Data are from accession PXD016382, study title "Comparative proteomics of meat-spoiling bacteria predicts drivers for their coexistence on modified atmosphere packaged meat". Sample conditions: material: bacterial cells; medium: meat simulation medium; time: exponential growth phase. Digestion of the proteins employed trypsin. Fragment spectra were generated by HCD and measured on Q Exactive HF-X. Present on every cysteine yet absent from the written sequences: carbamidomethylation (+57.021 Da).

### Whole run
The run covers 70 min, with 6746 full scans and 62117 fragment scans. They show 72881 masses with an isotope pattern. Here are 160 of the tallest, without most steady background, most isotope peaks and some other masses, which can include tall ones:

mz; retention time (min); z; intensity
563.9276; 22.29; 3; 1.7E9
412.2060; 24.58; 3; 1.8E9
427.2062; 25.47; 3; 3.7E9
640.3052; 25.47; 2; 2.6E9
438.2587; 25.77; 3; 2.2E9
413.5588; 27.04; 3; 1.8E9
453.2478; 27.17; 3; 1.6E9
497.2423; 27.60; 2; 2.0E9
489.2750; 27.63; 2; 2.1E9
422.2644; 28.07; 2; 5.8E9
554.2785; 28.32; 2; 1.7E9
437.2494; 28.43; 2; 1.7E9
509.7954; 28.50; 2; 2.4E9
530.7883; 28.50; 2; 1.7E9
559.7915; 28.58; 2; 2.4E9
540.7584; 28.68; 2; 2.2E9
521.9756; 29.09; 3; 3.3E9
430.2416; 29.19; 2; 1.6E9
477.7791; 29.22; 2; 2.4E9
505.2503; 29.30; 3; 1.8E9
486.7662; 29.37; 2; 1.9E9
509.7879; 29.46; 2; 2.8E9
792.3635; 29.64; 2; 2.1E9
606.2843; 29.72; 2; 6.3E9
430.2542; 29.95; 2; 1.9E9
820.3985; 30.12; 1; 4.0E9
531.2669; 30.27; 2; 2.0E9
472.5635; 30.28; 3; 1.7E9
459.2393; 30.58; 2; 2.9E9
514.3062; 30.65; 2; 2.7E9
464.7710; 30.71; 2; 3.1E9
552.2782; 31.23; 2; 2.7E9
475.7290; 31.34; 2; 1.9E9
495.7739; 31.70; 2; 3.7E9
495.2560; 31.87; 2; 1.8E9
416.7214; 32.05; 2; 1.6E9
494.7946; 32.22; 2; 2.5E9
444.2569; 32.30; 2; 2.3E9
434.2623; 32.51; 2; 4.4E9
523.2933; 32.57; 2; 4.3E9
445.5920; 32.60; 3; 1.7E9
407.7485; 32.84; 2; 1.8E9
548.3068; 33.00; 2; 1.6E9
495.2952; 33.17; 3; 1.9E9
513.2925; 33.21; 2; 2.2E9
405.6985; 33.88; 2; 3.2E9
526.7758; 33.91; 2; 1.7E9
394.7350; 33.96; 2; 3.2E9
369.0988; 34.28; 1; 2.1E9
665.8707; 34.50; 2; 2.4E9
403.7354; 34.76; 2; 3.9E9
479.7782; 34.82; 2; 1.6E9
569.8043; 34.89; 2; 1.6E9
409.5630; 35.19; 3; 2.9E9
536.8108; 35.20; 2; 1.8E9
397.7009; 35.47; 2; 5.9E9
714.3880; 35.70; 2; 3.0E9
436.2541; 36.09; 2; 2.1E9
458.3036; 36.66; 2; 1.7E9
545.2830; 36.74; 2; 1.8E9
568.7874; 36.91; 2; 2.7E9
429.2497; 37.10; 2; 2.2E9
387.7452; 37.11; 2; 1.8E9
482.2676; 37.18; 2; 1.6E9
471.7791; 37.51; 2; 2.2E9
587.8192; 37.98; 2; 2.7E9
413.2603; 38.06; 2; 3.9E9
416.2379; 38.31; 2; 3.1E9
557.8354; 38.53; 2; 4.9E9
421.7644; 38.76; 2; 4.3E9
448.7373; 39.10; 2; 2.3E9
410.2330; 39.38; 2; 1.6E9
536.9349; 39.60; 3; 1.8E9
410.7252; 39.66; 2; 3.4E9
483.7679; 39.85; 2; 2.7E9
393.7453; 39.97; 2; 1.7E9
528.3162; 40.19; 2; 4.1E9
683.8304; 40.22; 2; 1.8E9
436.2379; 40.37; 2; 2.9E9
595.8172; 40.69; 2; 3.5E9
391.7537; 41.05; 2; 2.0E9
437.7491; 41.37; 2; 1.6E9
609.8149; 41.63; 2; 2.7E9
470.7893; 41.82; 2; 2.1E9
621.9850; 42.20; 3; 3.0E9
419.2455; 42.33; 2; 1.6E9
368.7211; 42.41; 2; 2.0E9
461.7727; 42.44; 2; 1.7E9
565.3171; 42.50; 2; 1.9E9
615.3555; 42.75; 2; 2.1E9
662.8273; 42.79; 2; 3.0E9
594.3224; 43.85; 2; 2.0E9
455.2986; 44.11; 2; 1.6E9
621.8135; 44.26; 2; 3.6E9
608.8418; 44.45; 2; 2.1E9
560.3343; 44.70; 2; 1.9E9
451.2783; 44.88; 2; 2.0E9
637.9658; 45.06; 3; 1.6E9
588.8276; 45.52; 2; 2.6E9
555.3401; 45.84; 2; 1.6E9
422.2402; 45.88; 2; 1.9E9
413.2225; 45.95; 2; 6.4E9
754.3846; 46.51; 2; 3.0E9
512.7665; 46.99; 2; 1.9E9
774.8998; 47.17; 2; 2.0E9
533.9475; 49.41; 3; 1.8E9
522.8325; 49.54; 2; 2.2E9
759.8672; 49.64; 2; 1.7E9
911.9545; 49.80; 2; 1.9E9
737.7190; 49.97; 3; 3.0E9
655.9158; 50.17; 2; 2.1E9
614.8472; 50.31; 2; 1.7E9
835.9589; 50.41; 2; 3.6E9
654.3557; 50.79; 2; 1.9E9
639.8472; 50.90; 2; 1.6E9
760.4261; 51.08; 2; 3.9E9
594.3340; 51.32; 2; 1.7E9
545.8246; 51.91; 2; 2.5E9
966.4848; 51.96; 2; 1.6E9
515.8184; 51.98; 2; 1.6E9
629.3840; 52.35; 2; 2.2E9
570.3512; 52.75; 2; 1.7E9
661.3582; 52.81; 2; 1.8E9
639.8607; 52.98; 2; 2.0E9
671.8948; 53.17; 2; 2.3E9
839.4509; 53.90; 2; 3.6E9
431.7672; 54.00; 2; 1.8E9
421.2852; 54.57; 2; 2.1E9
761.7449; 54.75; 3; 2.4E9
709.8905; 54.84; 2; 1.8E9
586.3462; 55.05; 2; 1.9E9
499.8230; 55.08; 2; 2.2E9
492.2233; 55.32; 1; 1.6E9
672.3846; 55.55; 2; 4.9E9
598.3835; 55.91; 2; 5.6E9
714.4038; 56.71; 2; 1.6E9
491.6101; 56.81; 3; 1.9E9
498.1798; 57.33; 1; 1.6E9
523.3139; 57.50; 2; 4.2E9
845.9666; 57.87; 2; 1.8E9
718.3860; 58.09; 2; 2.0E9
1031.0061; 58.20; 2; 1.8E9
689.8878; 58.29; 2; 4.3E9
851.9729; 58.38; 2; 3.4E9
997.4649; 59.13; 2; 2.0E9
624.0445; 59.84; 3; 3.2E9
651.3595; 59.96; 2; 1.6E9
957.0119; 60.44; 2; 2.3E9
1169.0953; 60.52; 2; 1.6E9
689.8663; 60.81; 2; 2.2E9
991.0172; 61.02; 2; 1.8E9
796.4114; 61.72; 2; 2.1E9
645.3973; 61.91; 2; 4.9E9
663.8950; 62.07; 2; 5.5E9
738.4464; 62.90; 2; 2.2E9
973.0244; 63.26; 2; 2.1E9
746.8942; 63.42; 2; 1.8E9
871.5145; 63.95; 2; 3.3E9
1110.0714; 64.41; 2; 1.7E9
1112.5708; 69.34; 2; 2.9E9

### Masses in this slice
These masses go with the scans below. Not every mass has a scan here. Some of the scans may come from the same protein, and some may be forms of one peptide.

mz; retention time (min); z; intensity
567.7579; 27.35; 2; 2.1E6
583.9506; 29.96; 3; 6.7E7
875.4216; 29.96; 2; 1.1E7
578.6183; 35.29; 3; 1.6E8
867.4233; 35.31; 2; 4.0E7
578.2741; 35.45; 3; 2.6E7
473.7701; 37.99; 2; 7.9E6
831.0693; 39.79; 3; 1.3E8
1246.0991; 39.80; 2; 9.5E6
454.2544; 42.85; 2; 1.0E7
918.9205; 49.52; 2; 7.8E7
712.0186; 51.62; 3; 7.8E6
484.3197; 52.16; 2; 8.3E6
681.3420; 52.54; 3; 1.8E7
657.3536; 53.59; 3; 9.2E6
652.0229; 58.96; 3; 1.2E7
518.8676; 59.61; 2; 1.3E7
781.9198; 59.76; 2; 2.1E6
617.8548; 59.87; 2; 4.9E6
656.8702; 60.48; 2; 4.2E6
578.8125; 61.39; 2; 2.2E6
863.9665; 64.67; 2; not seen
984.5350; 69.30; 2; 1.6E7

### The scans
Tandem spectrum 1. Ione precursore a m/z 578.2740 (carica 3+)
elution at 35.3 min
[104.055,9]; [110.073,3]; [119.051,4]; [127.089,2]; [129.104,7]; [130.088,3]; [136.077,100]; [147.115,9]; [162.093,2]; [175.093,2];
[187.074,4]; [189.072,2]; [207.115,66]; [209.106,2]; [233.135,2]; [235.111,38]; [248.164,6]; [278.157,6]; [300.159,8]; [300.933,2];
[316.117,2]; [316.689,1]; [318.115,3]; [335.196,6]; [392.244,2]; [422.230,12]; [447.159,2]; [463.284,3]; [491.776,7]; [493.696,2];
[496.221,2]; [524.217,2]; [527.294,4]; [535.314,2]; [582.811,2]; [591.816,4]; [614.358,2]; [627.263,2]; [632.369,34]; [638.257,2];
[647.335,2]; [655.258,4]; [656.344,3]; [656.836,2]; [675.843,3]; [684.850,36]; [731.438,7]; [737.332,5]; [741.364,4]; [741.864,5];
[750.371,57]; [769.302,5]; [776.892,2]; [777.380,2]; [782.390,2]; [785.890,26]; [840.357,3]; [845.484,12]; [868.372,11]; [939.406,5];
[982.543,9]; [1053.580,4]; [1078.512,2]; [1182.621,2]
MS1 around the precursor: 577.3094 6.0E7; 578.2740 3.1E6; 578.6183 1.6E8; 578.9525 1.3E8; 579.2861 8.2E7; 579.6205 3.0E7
Top candidate: unidentified

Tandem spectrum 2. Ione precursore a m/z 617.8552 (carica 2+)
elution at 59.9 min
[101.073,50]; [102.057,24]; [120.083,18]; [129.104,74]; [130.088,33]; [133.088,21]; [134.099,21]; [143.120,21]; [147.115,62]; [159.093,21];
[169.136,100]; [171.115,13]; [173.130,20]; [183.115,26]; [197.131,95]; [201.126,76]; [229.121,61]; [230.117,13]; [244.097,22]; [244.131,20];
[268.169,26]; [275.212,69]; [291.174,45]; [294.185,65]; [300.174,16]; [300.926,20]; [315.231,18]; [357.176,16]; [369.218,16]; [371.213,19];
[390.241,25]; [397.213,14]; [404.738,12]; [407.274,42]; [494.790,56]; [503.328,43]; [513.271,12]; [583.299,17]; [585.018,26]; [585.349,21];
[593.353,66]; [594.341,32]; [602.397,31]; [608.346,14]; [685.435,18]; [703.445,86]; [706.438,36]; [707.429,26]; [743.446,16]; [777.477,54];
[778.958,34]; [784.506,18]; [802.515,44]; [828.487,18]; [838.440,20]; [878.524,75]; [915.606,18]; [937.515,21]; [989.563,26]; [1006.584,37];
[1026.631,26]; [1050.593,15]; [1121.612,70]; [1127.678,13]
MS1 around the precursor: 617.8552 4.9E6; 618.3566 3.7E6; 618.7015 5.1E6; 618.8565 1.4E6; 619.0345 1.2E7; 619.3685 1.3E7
Top candidate: IDQTALWLFK
Estimated confidence: 50%
Runners-up: IDQTAIWLFK 50%
These differ only by I and L, which have the same mass.
From: AEC family transporter (MX635_01500, A0A2R8A3V9)
Fragment matches (top candidate): 201.13: a2, 878.52: y7, 129.10: y1-H2O, 1121.61: y9, 593.35: y4, 294.19: y2, 147.12: y1, 229.12: b2, 494.79: y8-H2O++, 777.48: y6, 101.07: Imm-Q, 407.27: y3, 1006.58: y8, 706.44: y5, 130.09: y1-NH3, 989.56: y8-NH3, 390.24: y3-NH3, 159.09: Imm-W, 371.21: int(ALW), 120.08: Imm-F

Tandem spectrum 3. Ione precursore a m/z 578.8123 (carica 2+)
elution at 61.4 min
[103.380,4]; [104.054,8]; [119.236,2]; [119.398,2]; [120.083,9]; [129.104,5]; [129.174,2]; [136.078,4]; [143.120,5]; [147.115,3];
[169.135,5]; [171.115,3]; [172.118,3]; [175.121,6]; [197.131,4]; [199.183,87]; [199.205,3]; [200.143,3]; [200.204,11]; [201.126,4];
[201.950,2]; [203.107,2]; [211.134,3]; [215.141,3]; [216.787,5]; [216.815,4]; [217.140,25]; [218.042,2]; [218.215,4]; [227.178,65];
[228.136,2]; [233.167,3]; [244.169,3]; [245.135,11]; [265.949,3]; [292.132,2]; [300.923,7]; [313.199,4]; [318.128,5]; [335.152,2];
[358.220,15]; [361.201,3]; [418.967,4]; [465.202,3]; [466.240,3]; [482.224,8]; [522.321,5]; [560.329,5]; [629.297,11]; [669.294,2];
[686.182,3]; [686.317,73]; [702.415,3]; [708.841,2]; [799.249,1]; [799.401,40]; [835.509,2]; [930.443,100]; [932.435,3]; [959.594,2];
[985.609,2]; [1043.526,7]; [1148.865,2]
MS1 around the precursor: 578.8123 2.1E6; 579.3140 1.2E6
Top candidate: IIMLGFFCR
Estimated confidence: 99%
Runners-up: none close
From: AEC family transporter (MX635_01500, A0A2R8A3V9)
Fragment matches: 930.44: y7, 199.18: a2, 686.32: y5, 227.18: b2, 799.40: y6, 217.14: int(IM-CO), 358.22: b3, 629.30: y4, 245.14: int(IM), 120.08: Imm-F, 482.22: y3, 104.05: Imm-M, 1043.53: y8, 175.12: y1, 143.12: int(LG-CO), 318.13: y2-NH3, 465.20: y3-NH3, 171.12: int(LG), 335.15: y2, 669.29: y5-NH3

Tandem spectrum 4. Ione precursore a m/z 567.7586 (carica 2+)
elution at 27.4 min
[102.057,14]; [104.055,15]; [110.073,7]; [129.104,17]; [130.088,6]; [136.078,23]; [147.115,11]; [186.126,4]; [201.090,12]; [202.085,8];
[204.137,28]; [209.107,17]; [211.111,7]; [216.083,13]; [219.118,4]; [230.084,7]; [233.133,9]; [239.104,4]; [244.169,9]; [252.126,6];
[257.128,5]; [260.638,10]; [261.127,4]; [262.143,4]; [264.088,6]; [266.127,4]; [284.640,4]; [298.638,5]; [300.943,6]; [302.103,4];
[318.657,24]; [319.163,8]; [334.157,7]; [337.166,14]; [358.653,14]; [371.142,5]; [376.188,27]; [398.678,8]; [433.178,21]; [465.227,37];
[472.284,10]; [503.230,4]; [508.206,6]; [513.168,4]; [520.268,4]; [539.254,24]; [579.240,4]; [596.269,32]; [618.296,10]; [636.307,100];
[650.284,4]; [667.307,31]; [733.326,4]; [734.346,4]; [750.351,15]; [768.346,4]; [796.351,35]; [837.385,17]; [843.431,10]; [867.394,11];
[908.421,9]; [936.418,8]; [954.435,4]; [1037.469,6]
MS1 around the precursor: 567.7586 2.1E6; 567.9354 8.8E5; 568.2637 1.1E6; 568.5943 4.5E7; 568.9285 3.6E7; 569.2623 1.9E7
Top candidate: CMENQPIDK
Estimated confidence: 90%
Runners-up: none close
From: LacI family transcriptional regulator (CKN69_09885, A0A5F0MZ49)
Fragment matches: 104.06: Imm-M, 147.12: y1, 472.28: y4, 843.43: y7, 264.09: a2, 130.09: y1-NH3, 262.14: y2

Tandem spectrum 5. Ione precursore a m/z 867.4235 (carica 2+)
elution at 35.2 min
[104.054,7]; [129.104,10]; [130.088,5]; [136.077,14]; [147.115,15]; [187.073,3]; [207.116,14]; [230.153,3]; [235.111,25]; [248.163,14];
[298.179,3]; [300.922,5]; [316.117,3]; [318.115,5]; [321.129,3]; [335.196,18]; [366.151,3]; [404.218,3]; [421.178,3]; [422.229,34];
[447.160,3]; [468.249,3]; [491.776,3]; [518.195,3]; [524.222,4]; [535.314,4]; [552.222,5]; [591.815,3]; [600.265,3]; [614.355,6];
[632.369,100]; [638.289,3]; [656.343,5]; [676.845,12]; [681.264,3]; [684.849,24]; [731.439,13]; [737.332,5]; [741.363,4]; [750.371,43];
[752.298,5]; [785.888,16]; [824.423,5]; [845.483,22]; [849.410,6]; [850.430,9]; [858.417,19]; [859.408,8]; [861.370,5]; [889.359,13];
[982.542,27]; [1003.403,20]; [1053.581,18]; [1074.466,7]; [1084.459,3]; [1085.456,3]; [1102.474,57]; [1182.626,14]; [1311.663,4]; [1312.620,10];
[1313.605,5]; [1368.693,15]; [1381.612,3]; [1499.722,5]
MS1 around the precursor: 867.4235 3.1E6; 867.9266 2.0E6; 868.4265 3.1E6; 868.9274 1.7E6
Top candidate: YAMGEEAHNVPISSTK
Estimated confidence: 99%
Runners-up: none close
From: 3-oxoacyl-[acyl-carrier-protein] synthase 2 (fabF, A0A2R7ZZI3)
Fragment matches: 632.37: y6, 1102.47: b10, 750.37: y14++, 422.23: y4, 982.54: y9, 235.11: b2, 684.85: y13++, 845.48: y8, 1003.40: b9, 858.42: precursor-H2O++, 1053.58: y10, 335.20: y3, 785.89: y15++, 147.12: y1, 1368.69: y13, 136.08: Imm-Y, 207.12: a2, 1182.63: y11, 248.16: y2, 731.44: y7, 889.36: b8, 1312.62: b12, 129.10: y1-H2O, 104.05: Imm-M, 614.36: y6-H2O, 552.22: b5, 752.30: b7, 656.34: y12++, 1499.72: y14, 130.09: y1-NH3, 861.37: a8, 318.12: int(MGE), 741.36: y14-H2O++, 535.31: y5, 1311.66: y12, 524.22: a5, 447.16: int(MGEE), 491.78: y9++, 230.15: y2-H2O, 681.26: b6, 316.12: int(GEE), 591.82: y11++, 298.18: int(PIS), 1085.46: b10-NH3, 366.15: b3, 404.22: y4-H2O, 600.27: b11++, 187.07: int(GE), 1084.46: b10-H2O

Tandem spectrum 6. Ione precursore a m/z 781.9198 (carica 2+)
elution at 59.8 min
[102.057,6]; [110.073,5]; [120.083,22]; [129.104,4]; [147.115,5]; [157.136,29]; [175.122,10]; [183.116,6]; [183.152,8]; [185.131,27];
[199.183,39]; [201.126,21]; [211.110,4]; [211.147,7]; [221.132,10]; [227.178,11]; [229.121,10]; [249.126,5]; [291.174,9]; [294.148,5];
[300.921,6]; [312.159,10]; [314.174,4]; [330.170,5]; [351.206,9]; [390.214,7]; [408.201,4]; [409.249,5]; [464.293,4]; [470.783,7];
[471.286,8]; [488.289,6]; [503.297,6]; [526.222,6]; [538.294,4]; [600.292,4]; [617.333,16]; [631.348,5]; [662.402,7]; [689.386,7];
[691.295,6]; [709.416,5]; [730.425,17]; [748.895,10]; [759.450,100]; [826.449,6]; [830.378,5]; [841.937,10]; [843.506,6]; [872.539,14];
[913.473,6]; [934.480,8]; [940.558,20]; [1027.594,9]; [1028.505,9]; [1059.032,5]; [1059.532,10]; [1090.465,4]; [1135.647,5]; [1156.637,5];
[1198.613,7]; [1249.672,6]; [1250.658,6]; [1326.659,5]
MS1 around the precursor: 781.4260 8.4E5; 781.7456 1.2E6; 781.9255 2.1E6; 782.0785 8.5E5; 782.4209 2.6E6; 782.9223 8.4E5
Top candidate: ALEN(deam)DFLPPTIGFK
Estimated confidence: 95%
Runners-up: none close
From: 3-oxoacyl-[acyl-carrier-protein] synthase 2 (fabF, A0A2R7ZZI3)
Fragment matches: 759.45: y7, 157.14: a2, 185.13: b2, 120.08: Imm-F, 872.54: y8, 351.21: y3, 662.40: y6, 102.06: Imm-E, 1249.67: y11, 691.30: b6, 526.22: b5-H2O, 147.12: y1, 409.25: int(LPPT), 314.17: b3, 129.10: y1-H2O, 464.29: y4

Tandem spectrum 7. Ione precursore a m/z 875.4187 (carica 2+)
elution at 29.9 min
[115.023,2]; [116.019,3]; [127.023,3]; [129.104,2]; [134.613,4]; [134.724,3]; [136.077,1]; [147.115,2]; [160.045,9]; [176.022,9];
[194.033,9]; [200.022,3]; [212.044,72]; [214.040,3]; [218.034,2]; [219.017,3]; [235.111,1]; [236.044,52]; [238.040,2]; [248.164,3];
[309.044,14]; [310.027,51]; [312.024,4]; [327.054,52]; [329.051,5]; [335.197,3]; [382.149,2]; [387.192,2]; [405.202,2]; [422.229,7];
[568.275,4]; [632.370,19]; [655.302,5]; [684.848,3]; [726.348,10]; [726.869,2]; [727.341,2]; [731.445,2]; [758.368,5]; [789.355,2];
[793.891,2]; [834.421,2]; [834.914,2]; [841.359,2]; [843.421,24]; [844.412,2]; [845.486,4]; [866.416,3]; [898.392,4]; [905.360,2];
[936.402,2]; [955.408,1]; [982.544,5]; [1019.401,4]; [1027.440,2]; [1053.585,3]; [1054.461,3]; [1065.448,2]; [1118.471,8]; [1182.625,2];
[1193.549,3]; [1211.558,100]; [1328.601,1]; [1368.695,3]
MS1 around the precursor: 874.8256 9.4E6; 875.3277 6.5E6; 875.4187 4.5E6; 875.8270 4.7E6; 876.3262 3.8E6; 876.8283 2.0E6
Relative to scan 5, the neutral mass is about 15.99 Da heavier. The peaks in common include scan 5's y6, y7, y8, y9, y10, y11, y13 and y13++. Moved by the same mass: scan 5's b3 to 382.15, b8 to 905.36, b9 to 1019.40, b10 to 1118.47, b12 to 1328.60.
Top candidate: YAM(ox)GEEAHNVPISSTK
Estimated confidence: 99%
Runners-up: none close
From: 3-oxoacyl-[acyl-carrier-protein] synthase 2 (fabF, A0A2R7ZZI3)
Fragment matches: 843.42: precursor-CH4SO++, 632.37: y6, 1118.47: b10, 422.23: y4, 758.37: y14++, 982.54: y9, 845.49: y8, 1019.40: b9, 248.16: y2, 866.42: precursor-H2O++, 1053.59: y10, 335.20: y3, 1368.70: y13, 684.85: y13++, 731.45: y7, 1182.63: y11, 793.89: y15++, 129.10: y1-H2O, 147.12: y1, 382.15: b3, 841.36: b8-CH4SO, 405.20: y4-NH3, 905.36: b8, 955.41: b9-CH4SO, 136.08: Imm-Y, 235.11: b2, 1328.60: b12

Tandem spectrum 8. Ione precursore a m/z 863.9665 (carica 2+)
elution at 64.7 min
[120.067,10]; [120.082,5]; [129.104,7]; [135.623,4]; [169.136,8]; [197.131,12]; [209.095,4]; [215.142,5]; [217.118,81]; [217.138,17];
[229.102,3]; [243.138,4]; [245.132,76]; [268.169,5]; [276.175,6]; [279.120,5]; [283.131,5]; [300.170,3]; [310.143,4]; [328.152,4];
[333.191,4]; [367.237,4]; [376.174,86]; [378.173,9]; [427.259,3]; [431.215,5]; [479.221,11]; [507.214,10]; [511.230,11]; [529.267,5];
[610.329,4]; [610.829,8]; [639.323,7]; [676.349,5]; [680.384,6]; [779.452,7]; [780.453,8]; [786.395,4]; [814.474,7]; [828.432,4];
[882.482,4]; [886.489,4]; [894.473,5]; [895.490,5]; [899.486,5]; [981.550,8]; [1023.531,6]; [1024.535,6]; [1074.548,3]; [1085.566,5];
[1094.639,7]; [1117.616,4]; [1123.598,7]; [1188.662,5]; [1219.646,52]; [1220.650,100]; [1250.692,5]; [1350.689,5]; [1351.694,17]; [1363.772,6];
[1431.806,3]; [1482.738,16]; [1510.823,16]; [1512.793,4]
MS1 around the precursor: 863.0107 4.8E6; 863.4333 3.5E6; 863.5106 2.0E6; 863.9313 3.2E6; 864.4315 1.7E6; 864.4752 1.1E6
Top candidate: IDQTALWLFKPMTY
Estimated confidence: 35%
Runners-up: IDQTAIWLFKPMTY 35%
These differ only by I and L, which have the same mass.
From: AEC family transporter (MX635_01500, A0A2R8A3V9), if the peptide is right
Fragment matches (top candidate): 511.23: y4, 639.32: y5, 1085.57: y8, 283.13: y2, 120.08: Imm-F, 529.27: b5, 899.49: y7, 786.40: y6, 828.43: b7

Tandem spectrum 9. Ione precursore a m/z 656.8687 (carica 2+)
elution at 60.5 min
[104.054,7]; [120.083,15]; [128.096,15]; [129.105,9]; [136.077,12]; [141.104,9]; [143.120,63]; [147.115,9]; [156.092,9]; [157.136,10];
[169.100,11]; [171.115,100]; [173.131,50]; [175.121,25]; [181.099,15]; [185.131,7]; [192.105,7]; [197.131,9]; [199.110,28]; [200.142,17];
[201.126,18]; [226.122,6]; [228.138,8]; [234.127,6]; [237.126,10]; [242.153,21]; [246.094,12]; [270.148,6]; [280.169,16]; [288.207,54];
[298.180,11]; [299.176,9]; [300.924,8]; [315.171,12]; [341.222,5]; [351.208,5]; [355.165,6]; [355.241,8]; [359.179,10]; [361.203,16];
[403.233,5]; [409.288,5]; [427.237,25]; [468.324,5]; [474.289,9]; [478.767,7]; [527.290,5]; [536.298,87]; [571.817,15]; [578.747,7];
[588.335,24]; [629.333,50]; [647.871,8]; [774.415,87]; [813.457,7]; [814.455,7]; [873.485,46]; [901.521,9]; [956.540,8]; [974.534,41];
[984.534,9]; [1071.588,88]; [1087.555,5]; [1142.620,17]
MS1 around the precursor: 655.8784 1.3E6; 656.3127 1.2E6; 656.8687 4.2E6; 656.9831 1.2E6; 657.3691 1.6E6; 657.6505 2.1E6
Top candidate: GIAPTVWNLWR
Estimated confidence: 99%
Runners-up: none close
From: Energy-coupling factor transporter transmembrane protein EcfT (MX635_06300, A0AAW8R8L1)
Fragment matches: 171.12: b2, 1071.59: y8, 774.42: y5, 536.30: y8++, 143.12: a2, 173.13: int(TV-CO), 873.49: y6, 974.53: y7, 199.11: int(PT), 175.12: y1, 588.34: y4, 242.15: b3, 201.13: int(TV), 200.14: int(NL-CO), 1142.62: y9, 280.17: int(PTV-H2O), 361.20: y2, 181.10: int(PT-H2O), 571.82: y9++, 298.18: int(PTV), 169.10: int(AP), 157.14: int(IA-CO), 474.29: y3, 141.10: int(AP-CO), 228.14: int(NL), 647.87: precursor-H2O++, 185.13: int(IA), 478.77: y7-H2O++, 270.15: int(APT), 527.29: y8-H2O++

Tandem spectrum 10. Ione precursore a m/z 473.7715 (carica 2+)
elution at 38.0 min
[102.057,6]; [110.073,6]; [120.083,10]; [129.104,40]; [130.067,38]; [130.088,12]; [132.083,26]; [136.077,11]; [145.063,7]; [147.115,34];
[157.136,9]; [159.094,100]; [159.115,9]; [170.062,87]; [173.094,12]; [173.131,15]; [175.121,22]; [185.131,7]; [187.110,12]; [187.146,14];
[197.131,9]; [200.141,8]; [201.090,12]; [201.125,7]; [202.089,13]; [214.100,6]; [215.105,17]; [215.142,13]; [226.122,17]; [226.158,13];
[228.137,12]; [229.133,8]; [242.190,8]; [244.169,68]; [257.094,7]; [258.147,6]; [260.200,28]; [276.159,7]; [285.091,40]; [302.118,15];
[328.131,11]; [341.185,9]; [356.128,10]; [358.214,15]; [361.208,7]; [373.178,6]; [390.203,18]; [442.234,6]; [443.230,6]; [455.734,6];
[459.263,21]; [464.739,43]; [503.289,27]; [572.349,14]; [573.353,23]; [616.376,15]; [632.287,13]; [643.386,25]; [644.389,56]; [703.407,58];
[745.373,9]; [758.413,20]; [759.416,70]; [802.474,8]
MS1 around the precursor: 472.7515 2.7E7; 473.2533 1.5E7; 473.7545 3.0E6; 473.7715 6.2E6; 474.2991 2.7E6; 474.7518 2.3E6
Top candidate: GSVSILNEK
Estimated confidence: 99%
Runners-up: none close
From: LacI family transcriptional regulator (CKN69_09885, A0A5F0MZ49)
Fragment matches: 703.41: y6, 129.10: y1-H2O, 147.12: y1, 503.29: y4, 390.20: y3, 226.12: b3-H2O, 616.38: y5, 130.09: y1-NH3, 802.47: y7, 145.06: b2, 276.16: y2, 373.18: y3-NH3, 102.06: Imm-E, 258.15: y2-H2O
Apparently also in the isolation window: WDALTNPK (2+), giving 244.17: y2, 302.12: b2, 358.21: y3, 459.26: y4, 572.35: y5, 643.39: y6, 758.41: y7

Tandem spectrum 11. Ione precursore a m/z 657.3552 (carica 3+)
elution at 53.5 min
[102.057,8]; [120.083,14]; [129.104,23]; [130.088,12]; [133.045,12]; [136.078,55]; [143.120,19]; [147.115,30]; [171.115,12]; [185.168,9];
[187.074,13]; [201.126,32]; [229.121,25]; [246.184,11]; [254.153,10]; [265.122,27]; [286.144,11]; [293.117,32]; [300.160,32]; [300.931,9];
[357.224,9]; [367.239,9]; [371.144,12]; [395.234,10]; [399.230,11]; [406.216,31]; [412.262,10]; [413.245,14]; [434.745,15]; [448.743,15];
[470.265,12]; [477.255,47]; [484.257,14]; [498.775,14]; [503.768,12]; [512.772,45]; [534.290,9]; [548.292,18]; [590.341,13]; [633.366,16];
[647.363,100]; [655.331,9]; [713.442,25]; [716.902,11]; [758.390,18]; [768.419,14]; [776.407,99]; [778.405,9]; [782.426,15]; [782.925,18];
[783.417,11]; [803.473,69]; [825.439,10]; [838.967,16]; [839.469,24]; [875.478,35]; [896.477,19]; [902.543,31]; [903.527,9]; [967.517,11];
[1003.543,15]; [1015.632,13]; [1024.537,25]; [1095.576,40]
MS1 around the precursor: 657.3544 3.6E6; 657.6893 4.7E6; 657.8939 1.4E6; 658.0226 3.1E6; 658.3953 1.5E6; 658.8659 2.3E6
Top candidate: SM(ox)IGHLLGAAGAVEGIACVK
Estimated confidence: 98%
Runners-up: none close
From: 3-oxoacyl-[acyl-carrier-protein] synthase 2 (fabF, A0A2R7ZZI3)
Fragment matches: 647.36: y6, 776.41: y7, 477.26: y4, 512.77: b11++, 1095.58: b12, 875.48: y8, 201.13: int(VE-CO), 406.22: y3, 147.12: y1, 1024.54: b11, 229.12: int(VE), 129.10: y1-H2O, 143.12: int(IG-CO), 896.48: b9, 548.29: b12++, 782.93: b17++, 758.39: y7-H2O, 448.74: b9++, 1003.54: y10, 484.26: b10++, 768.42: b7, 590.34: y5, 130.09: y1-NH3, 171.12: int(IG), 503.77: b11-H2O++, 133.05: Imm-C(cam), 967.52: b10, 399.23: int(VEGI), 286.14: int(VEG), 246.18: y2, 825.44: b8, 655.33: b6, 102.06: Imm-E
Apparently also in the isolation window: EGILVGISSGAAIK (2+), giving 187.07: b2, 300.16: b3, 413.25: b4, 633.37: y7, 803.47: y9, 902.54: y10, 1015.63: y11

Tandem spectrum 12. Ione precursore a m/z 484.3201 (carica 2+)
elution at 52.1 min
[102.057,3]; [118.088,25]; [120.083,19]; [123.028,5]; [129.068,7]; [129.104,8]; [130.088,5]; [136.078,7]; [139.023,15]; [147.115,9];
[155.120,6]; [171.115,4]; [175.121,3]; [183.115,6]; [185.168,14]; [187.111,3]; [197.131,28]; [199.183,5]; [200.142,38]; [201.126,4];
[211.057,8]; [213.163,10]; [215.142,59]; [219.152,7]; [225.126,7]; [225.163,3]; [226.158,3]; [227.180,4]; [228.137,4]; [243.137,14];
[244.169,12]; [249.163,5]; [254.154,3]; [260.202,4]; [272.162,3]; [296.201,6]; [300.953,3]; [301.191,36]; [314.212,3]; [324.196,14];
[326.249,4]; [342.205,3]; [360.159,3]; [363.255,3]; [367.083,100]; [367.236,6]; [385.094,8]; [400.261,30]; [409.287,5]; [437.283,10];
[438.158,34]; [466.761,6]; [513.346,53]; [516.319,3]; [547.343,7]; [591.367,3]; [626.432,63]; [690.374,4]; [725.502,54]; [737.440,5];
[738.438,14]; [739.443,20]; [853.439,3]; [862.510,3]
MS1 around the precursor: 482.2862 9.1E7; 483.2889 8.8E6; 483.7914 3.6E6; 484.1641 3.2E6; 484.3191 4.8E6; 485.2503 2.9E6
Top candidate: EIVLLVGPK
Estimated confidence: 99%
Runners-up: none close
From: LacI family transcriptional regulator (CKN69_09885, A0A5F0MZ49)
Fragment matches: 626.43: y6, 215.14: a2, 725.50: y7, 513.35: y5, 301.19: y3, 400.26: y4, 243.14: b2, 324.20: b3-H2O, 185.17: int(IV-CO), 244.17: y2, 437.28: b4-H2O, 213.16: int(IV), 147.12: y1, 129.10: y1-H2O, 225.13: b2-H2O, 367.24: int(LVGP), 199.18: int(LL-CO), 130.09: y1-NH3, 326.25: int(IVL), 227.18: int(LL), 342.21: b3, 102.06: a1, 363.26: y7++, 226.16: y2-H2O, 314.21: a3, 254.15: int(VGP)

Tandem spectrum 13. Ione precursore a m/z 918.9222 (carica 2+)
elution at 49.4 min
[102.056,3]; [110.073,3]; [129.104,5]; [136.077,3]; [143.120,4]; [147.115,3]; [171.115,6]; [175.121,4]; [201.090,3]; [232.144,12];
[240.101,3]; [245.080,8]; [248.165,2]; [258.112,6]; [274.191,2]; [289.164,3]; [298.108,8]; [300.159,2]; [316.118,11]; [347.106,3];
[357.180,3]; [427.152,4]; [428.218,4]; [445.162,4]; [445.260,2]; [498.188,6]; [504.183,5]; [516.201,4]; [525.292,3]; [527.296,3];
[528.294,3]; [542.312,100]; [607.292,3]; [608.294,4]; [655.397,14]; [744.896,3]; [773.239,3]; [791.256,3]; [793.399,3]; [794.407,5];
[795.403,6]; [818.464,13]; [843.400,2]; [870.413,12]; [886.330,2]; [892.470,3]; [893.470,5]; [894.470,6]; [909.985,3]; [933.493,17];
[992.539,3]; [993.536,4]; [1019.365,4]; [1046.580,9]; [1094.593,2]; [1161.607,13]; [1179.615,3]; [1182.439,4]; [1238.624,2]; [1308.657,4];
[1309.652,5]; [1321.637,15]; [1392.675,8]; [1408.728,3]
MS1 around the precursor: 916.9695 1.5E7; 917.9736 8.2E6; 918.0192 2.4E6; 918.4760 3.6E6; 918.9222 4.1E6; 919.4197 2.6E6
Top candidate: EADEACDLDYIPNVGR
Estimated confidence: 99%
Runners-up: none close
From: 3-oxoacyl-[acyl-carrier-protein] synthase 2 (fabF, A0A2R7ZZI3)
Fragment matches: 542.31: y5, 933.49: y8, 1321.64: y11, 655.40: y6, 818.46: y7, 1161.61: y10, 232.14: y2, 316.12: b3, 1046.58: y9, 245.08: int(DE), 1392.68: y12, 298.11: b3-H2O, 498.19: b5-H2O, 504.18: int(CDLD), 427.15: b4-H2O, 175.12: y1, 445.16: b4, 1182.44: b10, 516.20: b5, 136.08: Imm-Y, 102.06: a1, 201.09: b2, 347.11: int(ACD), 791.26: b7, 886.33: b8-H2O, 445.26: y4

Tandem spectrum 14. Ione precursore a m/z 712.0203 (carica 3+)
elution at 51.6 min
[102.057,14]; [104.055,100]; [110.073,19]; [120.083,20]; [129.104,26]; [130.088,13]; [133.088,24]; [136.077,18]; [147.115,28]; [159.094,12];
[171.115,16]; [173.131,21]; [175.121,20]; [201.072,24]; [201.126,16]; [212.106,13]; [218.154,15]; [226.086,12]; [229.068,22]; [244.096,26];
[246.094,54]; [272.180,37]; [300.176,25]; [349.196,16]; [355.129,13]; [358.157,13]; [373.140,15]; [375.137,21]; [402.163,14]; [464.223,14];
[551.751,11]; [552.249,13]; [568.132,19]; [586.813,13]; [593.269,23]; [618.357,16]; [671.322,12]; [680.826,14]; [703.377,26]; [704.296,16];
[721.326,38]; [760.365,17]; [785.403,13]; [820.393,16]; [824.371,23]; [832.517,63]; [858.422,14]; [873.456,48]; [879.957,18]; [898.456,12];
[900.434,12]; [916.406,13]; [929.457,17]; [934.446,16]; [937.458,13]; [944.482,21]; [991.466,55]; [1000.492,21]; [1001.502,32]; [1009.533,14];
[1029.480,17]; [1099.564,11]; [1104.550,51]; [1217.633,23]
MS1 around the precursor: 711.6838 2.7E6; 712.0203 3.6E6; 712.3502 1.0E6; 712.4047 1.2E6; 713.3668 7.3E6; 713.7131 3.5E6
Top candidate: MNEAGYHLILGNVQEDMAK isolated at M+1
Estimated confidence: 99%
Runners-up: none close
From: LacI family transcriptional regulator (CKN69_09885, A0A5F0MZ49)
Fragment matches: 104.06: Imm-M, 991.47: y9, 246.09: b2, 1104.55: y10, 721.33: y6, 1001.50: y18++, 147.12: y1, 244.10: int(NE), 129.10: y1-H2O, 593.27: y5, 1217.63: y11, 229.07: b2-NH3, 944.48: y17++, 375.14: b3, 110.07: Imm-H, 879.96: y16++, 136.08: Imm-Y, 1029.48: b9, 704.30: y6-NH3, 171.12: int(LG), 349.20: y3, 934.45: y8, 201.13: y2-NH3, 820.39: y7, 373.14: int(QED), 218.15: y2, 102.06: Imm-E, 402.16: b7++, 464.22: y4, 916.41: b8, 358.16: int(GYH), 355.13: int(QED-H2O), 130.09: y1-NH3, 226.09: int(NE-H2O)

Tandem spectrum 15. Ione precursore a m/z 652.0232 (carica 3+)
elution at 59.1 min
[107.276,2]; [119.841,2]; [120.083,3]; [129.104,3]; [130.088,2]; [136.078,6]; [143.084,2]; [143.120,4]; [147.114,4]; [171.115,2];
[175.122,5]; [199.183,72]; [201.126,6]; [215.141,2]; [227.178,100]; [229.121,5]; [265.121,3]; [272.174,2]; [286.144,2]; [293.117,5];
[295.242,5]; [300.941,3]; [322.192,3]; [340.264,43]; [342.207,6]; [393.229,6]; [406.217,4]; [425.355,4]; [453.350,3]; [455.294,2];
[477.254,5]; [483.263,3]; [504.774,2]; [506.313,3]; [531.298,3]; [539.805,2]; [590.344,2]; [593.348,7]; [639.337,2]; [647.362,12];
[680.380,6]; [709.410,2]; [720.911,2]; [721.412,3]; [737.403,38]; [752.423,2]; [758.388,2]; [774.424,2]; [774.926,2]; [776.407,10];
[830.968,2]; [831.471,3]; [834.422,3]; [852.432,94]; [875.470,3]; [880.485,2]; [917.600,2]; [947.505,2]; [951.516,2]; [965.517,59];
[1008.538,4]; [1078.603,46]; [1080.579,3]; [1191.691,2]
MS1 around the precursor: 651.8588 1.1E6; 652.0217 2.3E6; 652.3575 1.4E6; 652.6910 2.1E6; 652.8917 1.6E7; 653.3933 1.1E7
Relative to scan 11, the neutral mass is about 16.00 Da lighter. The peaks in common include that scan's y1, y3, y4, y5, y6, y7 and y8. Shifted by that mass: scan 11's b6 to 639.34, b7 to 752.42, b9 to 880.49, b10 to 951.52, b11 to 1008.54.
Top candidate: SMIGHLLGAAGAVEGIACVK
Estimated confidence: 90%
Runners-up: none close
From: 3-oxoacyl-[acyl-carrier-protein] synthase 2 (fabF, A0A2R7ZZI3)
Fragment matches: 647.36: y6, 776.41: y7, 477.25: y4, 1008.54: b11, 147.11: y1, 406.22: y3, 875.47: y8, 129.10: y1-H2O, 504.77: b11++, 774.93: b17++, 880.49: b9, 130.09: y1-NH3, 590.34: y5, 774.42: y16-H2O++, 758.39: y7-H2O, 639.34: b6, 951.52: b10, 752.42: b7
Apparently also in the isolation window: LLLIDGSSIAFR (2+), giving 175.12: y1, 227.18: b2, 322.19: y2, 340.26: b3, 393.23: y3, 453.35: b4, 506.31: y4, 593.35: y5, 680.38: y6, 737.40: y7, 852.43: y8, 965.52: y9, 1078.60: y10, 1191.69: y11

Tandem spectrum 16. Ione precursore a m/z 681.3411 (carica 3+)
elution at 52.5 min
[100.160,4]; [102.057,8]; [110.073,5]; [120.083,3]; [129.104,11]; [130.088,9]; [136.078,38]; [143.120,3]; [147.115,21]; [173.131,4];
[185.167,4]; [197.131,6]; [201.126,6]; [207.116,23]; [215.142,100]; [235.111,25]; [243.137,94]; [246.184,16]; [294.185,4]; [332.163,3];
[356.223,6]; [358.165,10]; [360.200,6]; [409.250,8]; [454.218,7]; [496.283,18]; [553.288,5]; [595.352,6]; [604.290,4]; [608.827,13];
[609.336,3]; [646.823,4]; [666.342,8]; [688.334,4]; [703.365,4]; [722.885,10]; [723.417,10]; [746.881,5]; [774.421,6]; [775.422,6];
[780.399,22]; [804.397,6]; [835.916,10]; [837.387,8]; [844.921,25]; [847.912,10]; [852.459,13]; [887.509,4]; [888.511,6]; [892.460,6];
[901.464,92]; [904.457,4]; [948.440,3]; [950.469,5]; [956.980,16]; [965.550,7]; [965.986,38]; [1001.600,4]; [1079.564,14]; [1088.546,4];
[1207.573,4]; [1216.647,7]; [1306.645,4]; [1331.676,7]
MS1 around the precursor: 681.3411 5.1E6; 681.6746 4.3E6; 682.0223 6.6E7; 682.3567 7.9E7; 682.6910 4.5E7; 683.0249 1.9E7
Top candidate: YALSN(deam)SLGFGGHNAVVCFK
Estimated confidence: 99%
Runners-up: none close
From: 3-oxoacyl-[acyl-carrier-protein] synthase 2 (fabF, A0A2R7ZZI3)
Fragment matches: 136.08: Imm-Y, 235.11: b2, 207.12: a2, 147.12: y1, 129.10: y1-H2O, 847.91: y16++, 130.09: y1-NH3, 454.22: y3, 804.40: y15++, 110.07: Imm-H, 553.29: y4, 746.88: y14++, 904.46: y17++, 1088.55: y10, 703.37: y13++, 646.82: y12++, 294.19: y2, 120.08: Imm-F

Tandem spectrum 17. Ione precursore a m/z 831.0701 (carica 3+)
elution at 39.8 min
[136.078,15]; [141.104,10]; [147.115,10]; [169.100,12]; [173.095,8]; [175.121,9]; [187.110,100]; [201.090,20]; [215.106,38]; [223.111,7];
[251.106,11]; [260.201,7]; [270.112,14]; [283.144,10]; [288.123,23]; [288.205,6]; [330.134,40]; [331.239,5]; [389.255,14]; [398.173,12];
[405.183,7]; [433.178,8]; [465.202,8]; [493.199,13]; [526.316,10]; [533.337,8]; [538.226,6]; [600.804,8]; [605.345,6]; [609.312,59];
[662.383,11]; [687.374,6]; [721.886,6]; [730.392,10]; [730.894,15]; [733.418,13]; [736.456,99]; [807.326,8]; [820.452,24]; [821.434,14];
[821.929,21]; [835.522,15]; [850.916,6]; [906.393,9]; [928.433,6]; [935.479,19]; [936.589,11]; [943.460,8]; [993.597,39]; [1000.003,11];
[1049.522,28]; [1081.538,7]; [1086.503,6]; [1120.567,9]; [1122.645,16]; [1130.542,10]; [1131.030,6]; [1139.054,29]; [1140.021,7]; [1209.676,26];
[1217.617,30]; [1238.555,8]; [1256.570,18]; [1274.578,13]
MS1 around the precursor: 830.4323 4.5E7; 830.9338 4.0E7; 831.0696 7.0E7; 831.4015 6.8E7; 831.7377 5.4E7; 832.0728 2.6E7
Top candidate: DVDYINAHGTSTPANDSAETTAIK
Estimated confidence: 99%
Runners-up: none close
From: 3-oxoacyl-[acyl-carrier-protein] synthase 2 (fabF, A0A2R7ZZI3)
Fragment matches: 187.11: a2, 609.31: y12++, 330.13: b3, 215.11: b2, 1217.62: y12, 1139.05: y22++, 1049.52: y10, 820.45: y8, 288.12: int(SAE), 201.09: int(AE), 935.48: y9, 1256.57: b12-H2O, 136.08: Imm-Y, 270.11: int(SAE-H2O), 1274.58: b12, 493.20: b4, 733.42: y7, 169.10: int(PA), 398.17: int(PAND), 662.38: y6, 1000.00: y20++, 1130.54: y22-NH3++, 141.10: int(PA-CO), 147.12: y1, 283.14: int(PAN), 1120.57: y11, 465.20: a4, 533.34: y5, 600.80: y12-NH3++, 173.10: int(TA), 943.46: y19++, 260.20: y2, 1081.54: y21++, 1086.50: b10, 850.92: y17++, 928.43: b8, 331.24: y3

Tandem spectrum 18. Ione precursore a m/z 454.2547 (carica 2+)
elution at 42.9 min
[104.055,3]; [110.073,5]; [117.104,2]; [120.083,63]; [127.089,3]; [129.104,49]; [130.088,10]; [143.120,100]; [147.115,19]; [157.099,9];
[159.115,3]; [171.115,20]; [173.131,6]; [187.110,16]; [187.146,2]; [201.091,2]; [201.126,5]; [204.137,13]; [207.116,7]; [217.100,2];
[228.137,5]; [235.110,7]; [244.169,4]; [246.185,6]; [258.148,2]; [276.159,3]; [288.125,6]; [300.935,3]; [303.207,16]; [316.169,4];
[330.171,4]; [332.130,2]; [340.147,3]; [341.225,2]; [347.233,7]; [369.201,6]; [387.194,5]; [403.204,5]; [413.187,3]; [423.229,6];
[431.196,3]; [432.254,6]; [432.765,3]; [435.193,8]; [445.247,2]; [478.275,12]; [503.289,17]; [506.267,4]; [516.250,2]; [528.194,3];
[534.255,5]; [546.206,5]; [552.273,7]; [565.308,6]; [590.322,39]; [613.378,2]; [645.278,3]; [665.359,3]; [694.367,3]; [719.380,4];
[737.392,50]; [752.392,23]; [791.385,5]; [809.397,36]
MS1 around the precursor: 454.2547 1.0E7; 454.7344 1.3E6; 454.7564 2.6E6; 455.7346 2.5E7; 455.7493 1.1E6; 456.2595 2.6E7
Top candidate: GIFSAEVGK
Estimated confidence: 99%
Runners-up: none close
From: AEC family transporter (MX635_01500, A0A2R8A3V9)
Fragment matches: 143.12: a2, 120.08: Imm-F, 737.39: y7, 129.10: y1-H2O, 590.32: y6, 171.12: b2, 147.12: y1, 503.29: y5, 303.21: y3, 187.11: y2-NH3, 204.14: y2, 130.09: y1-NH3, 435.19: int(FSAE), 235.11: int(FS), 207.12: int(FS-CO), 432.25: y4, 369.20: y7++, 288.13: int(SAE), 387.19: int(SAEV), 719.38: y7-H2O, 201.09: int(AE), 445.25: precursor-H2O++, 217.10: int(FS-H2O)
Apparently also in the isolation window: GVSLEFEK (2+), giving 157.10: b2, 276.16: y2, 423.23: y3, 552.27: y4, 665.36: y5, 752.39: y6

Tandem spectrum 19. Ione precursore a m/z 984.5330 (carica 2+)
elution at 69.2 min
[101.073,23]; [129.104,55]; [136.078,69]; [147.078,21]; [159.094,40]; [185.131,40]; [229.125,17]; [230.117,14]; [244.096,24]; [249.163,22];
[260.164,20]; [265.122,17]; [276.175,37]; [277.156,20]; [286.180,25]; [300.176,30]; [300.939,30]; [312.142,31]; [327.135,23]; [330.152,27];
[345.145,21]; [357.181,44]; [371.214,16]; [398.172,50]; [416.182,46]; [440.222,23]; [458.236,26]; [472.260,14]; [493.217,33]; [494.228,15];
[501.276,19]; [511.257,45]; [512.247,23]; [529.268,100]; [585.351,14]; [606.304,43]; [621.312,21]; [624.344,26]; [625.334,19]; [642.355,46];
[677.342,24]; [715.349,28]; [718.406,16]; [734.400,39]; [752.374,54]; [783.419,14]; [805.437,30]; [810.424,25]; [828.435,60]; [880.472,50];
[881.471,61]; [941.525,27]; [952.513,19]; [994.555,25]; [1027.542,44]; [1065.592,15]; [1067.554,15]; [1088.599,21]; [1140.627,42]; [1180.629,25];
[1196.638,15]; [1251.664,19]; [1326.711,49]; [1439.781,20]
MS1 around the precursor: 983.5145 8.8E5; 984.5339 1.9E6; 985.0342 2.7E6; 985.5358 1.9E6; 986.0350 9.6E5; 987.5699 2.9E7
Top candidate: IDQTALWLFKPMTYLAG
Estimated confidence: 50%
Runners-up: IDQTAIWLFKPMTYLAG 50%
These differ only by I and L, which have the same mass.
From: AEC family transporter (MX635_01500, A0A2R8A3V9)
Fragment matches (top candidate): 529.27: b5, 136.08: Imm-Y, 828.44: b7, 752.37: y7, 880.47: y8, 1326.71: y11, 642.36: b6, 416.18: int(DQTA), 511.26: b5-H2O, 357.18: b3, 1027.54: y9, 606.30: int(PMTYL), 1140.63: y10, 185.13: int(AL), 159.09: Imm-W, 276.18: int(FK), 493.22: int(PMTY), 312.14: int(PMT-H2O), 300.18: int(LW), 941.53: b8, 330.15: int(PMT), 624.34: b6-H2O, 810.42: b7-H2O, 286.18: int(TAL), 677.34: int(PMTYLA), 244.10: int(DQ), 101.07: Imm-Q, 512.25: b5-NH3, 327.14: int(DQT-H2O), 440.22: b4-H2O, 249.16: int(YL-CO), 147.08: y2, 345.15: int(DQT), 1088.60: b9, 260.16: y3, 277.16: int(YL), 1439.78: y12, 501.28: a5, 265.12: int(TY), 229.13: b2, 371.21: int(ALW), 472.26: int(TALW), 230.12: int(QT)

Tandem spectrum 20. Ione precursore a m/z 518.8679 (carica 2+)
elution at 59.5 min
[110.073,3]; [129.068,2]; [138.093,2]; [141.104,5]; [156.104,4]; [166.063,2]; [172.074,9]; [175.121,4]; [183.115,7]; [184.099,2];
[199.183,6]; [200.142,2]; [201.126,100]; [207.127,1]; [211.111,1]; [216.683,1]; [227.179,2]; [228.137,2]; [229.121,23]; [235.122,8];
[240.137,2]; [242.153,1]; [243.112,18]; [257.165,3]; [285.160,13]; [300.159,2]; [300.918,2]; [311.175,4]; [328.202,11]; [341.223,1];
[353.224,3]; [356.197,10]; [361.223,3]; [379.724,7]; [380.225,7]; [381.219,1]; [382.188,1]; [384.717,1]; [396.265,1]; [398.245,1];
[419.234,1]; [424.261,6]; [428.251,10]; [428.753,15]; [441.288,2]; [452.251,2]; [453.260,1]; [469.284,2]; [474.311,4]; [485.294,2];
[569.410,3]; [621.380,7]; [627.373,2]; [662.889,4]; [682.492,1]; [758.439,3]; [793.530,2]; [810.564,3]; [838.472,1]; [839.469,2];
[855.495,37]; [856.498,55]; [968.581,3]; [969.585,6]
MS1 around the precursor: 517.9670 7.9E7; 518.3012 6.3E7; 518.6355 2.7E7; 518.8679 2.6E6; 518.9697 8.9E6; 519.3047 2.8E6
Top candidate: IIQLPVLLK
Estimated confidence: 30%
Runners-up: none close
From: LacI family transcriptional regulator (CKN69_09885, A0A5F0MZ49), if the peptide is right
Fragment matches: 199.18: a2, 569.41: y5, 227.18: b2, 793.53: y7-NH3, 682.49: y6

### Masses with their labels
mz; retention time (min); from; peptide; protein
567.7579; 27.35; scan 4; CMENQPIDK; LacI family transcriptional regulator (A0A5F0MZ49)
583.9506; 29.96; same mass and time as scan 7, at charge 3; YAM(ox)GEEAHNVPISSTK; fabF
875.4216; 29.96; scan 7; YAM(ox)GEEAHNVPISSTK; fabF
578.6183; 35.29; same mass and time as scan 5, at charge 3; YAMGEEAHNVPISSTK; fabF
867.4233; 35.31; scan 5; YAMGEEAHNVPISSTK; fabF
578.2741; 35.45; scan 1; unlabelled; -
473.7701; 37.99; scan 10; GSVSILNEK; LacI family transcriptional regulator (A0A5F0MZ49)
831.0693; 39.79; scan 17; DVDYINAHGTSTPANDSAETTAIK; fabF
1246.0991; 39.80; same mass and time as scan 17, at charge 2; DVDYINAHGTSTPANDSAETTAIK; fabF
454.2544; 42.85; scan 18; GIFSAEVGK; AEC family transporter (A0A2R8A3V9)
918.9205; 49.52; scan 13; EADEACDLDYIPNVGR; fabF
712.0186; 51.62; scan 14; MNEAGYHLILGNVQEDMAK isolated at M+1; LacI family transcriptional regulator (A0A5F0MZ49)
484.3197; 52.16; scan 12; EIVLLVGPK; LacI family transcriptional regulator (A0A5F0MZ49)
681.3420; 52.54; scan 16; YALSN(deam)SLGFGGHNAVVCFK; fabF
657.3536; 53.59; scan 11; SM(ox)IGHLLGAAGAVEGIACVK; fabF
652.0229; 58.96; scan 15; SMIGHLLGAAGAVEGIACVK; fabF
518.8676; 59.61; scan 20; IIQLPVLLK (only a guess); LacI family transcriptional regulator (A0A5F0MZ49), if the peptide is right
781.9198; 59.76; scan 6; ALEN(deam)DFLPPTIGFK; fabF
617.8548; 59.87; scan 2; IDQTALWLFK (I or L uncertain); AEC family transporter (A0A2R8A3V9)
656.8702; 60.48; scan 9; GIAPTVWNLWR; Energy-coupling factor transporter transmembrane protein EcfT (A0AAW8R8L1)
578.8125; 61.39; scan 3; IIMLGFFCR; AEC family transporter (A0A2R8A3V9)
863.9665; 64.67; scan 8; IDQTALWLFKPMTY (only a guess); AEC family transporter (A0A2R8A3V9), if the peptide is right
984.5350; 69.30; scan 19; IDQTALWLFKPMTYLAG (I or L uncertain); AEC family transporter (A0A2R8A3V9)

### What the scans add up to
- Scans 2, 3, 18 and 19: 4 peptides of AEC family transporter (MX635_01500, A0A2R8A3V9). These scans cover residues 26-34, 37-45 and 213-229 of its 352 residues. Scan 8 may belong here too.
- Scans 4, 10, 12 and 14: 4 peptides of LacI family transcriptional regulator (CKN69_09885, A0A5F0MZ49). These scans cover residues 85-103, 171-179, 190-198 and 297-305 of its 326 residues. Scan 20 may belong here too.
- Scans 5, 6, 7, 11, 13, 15, 16 and 17: 6 peptides of 3-oxoacyl-[acyl-carrier-protein] synthase 2 (fabF, A0A2R7ZZI3). These scans cover residues 294-383 and 390-408 of its 413 residues.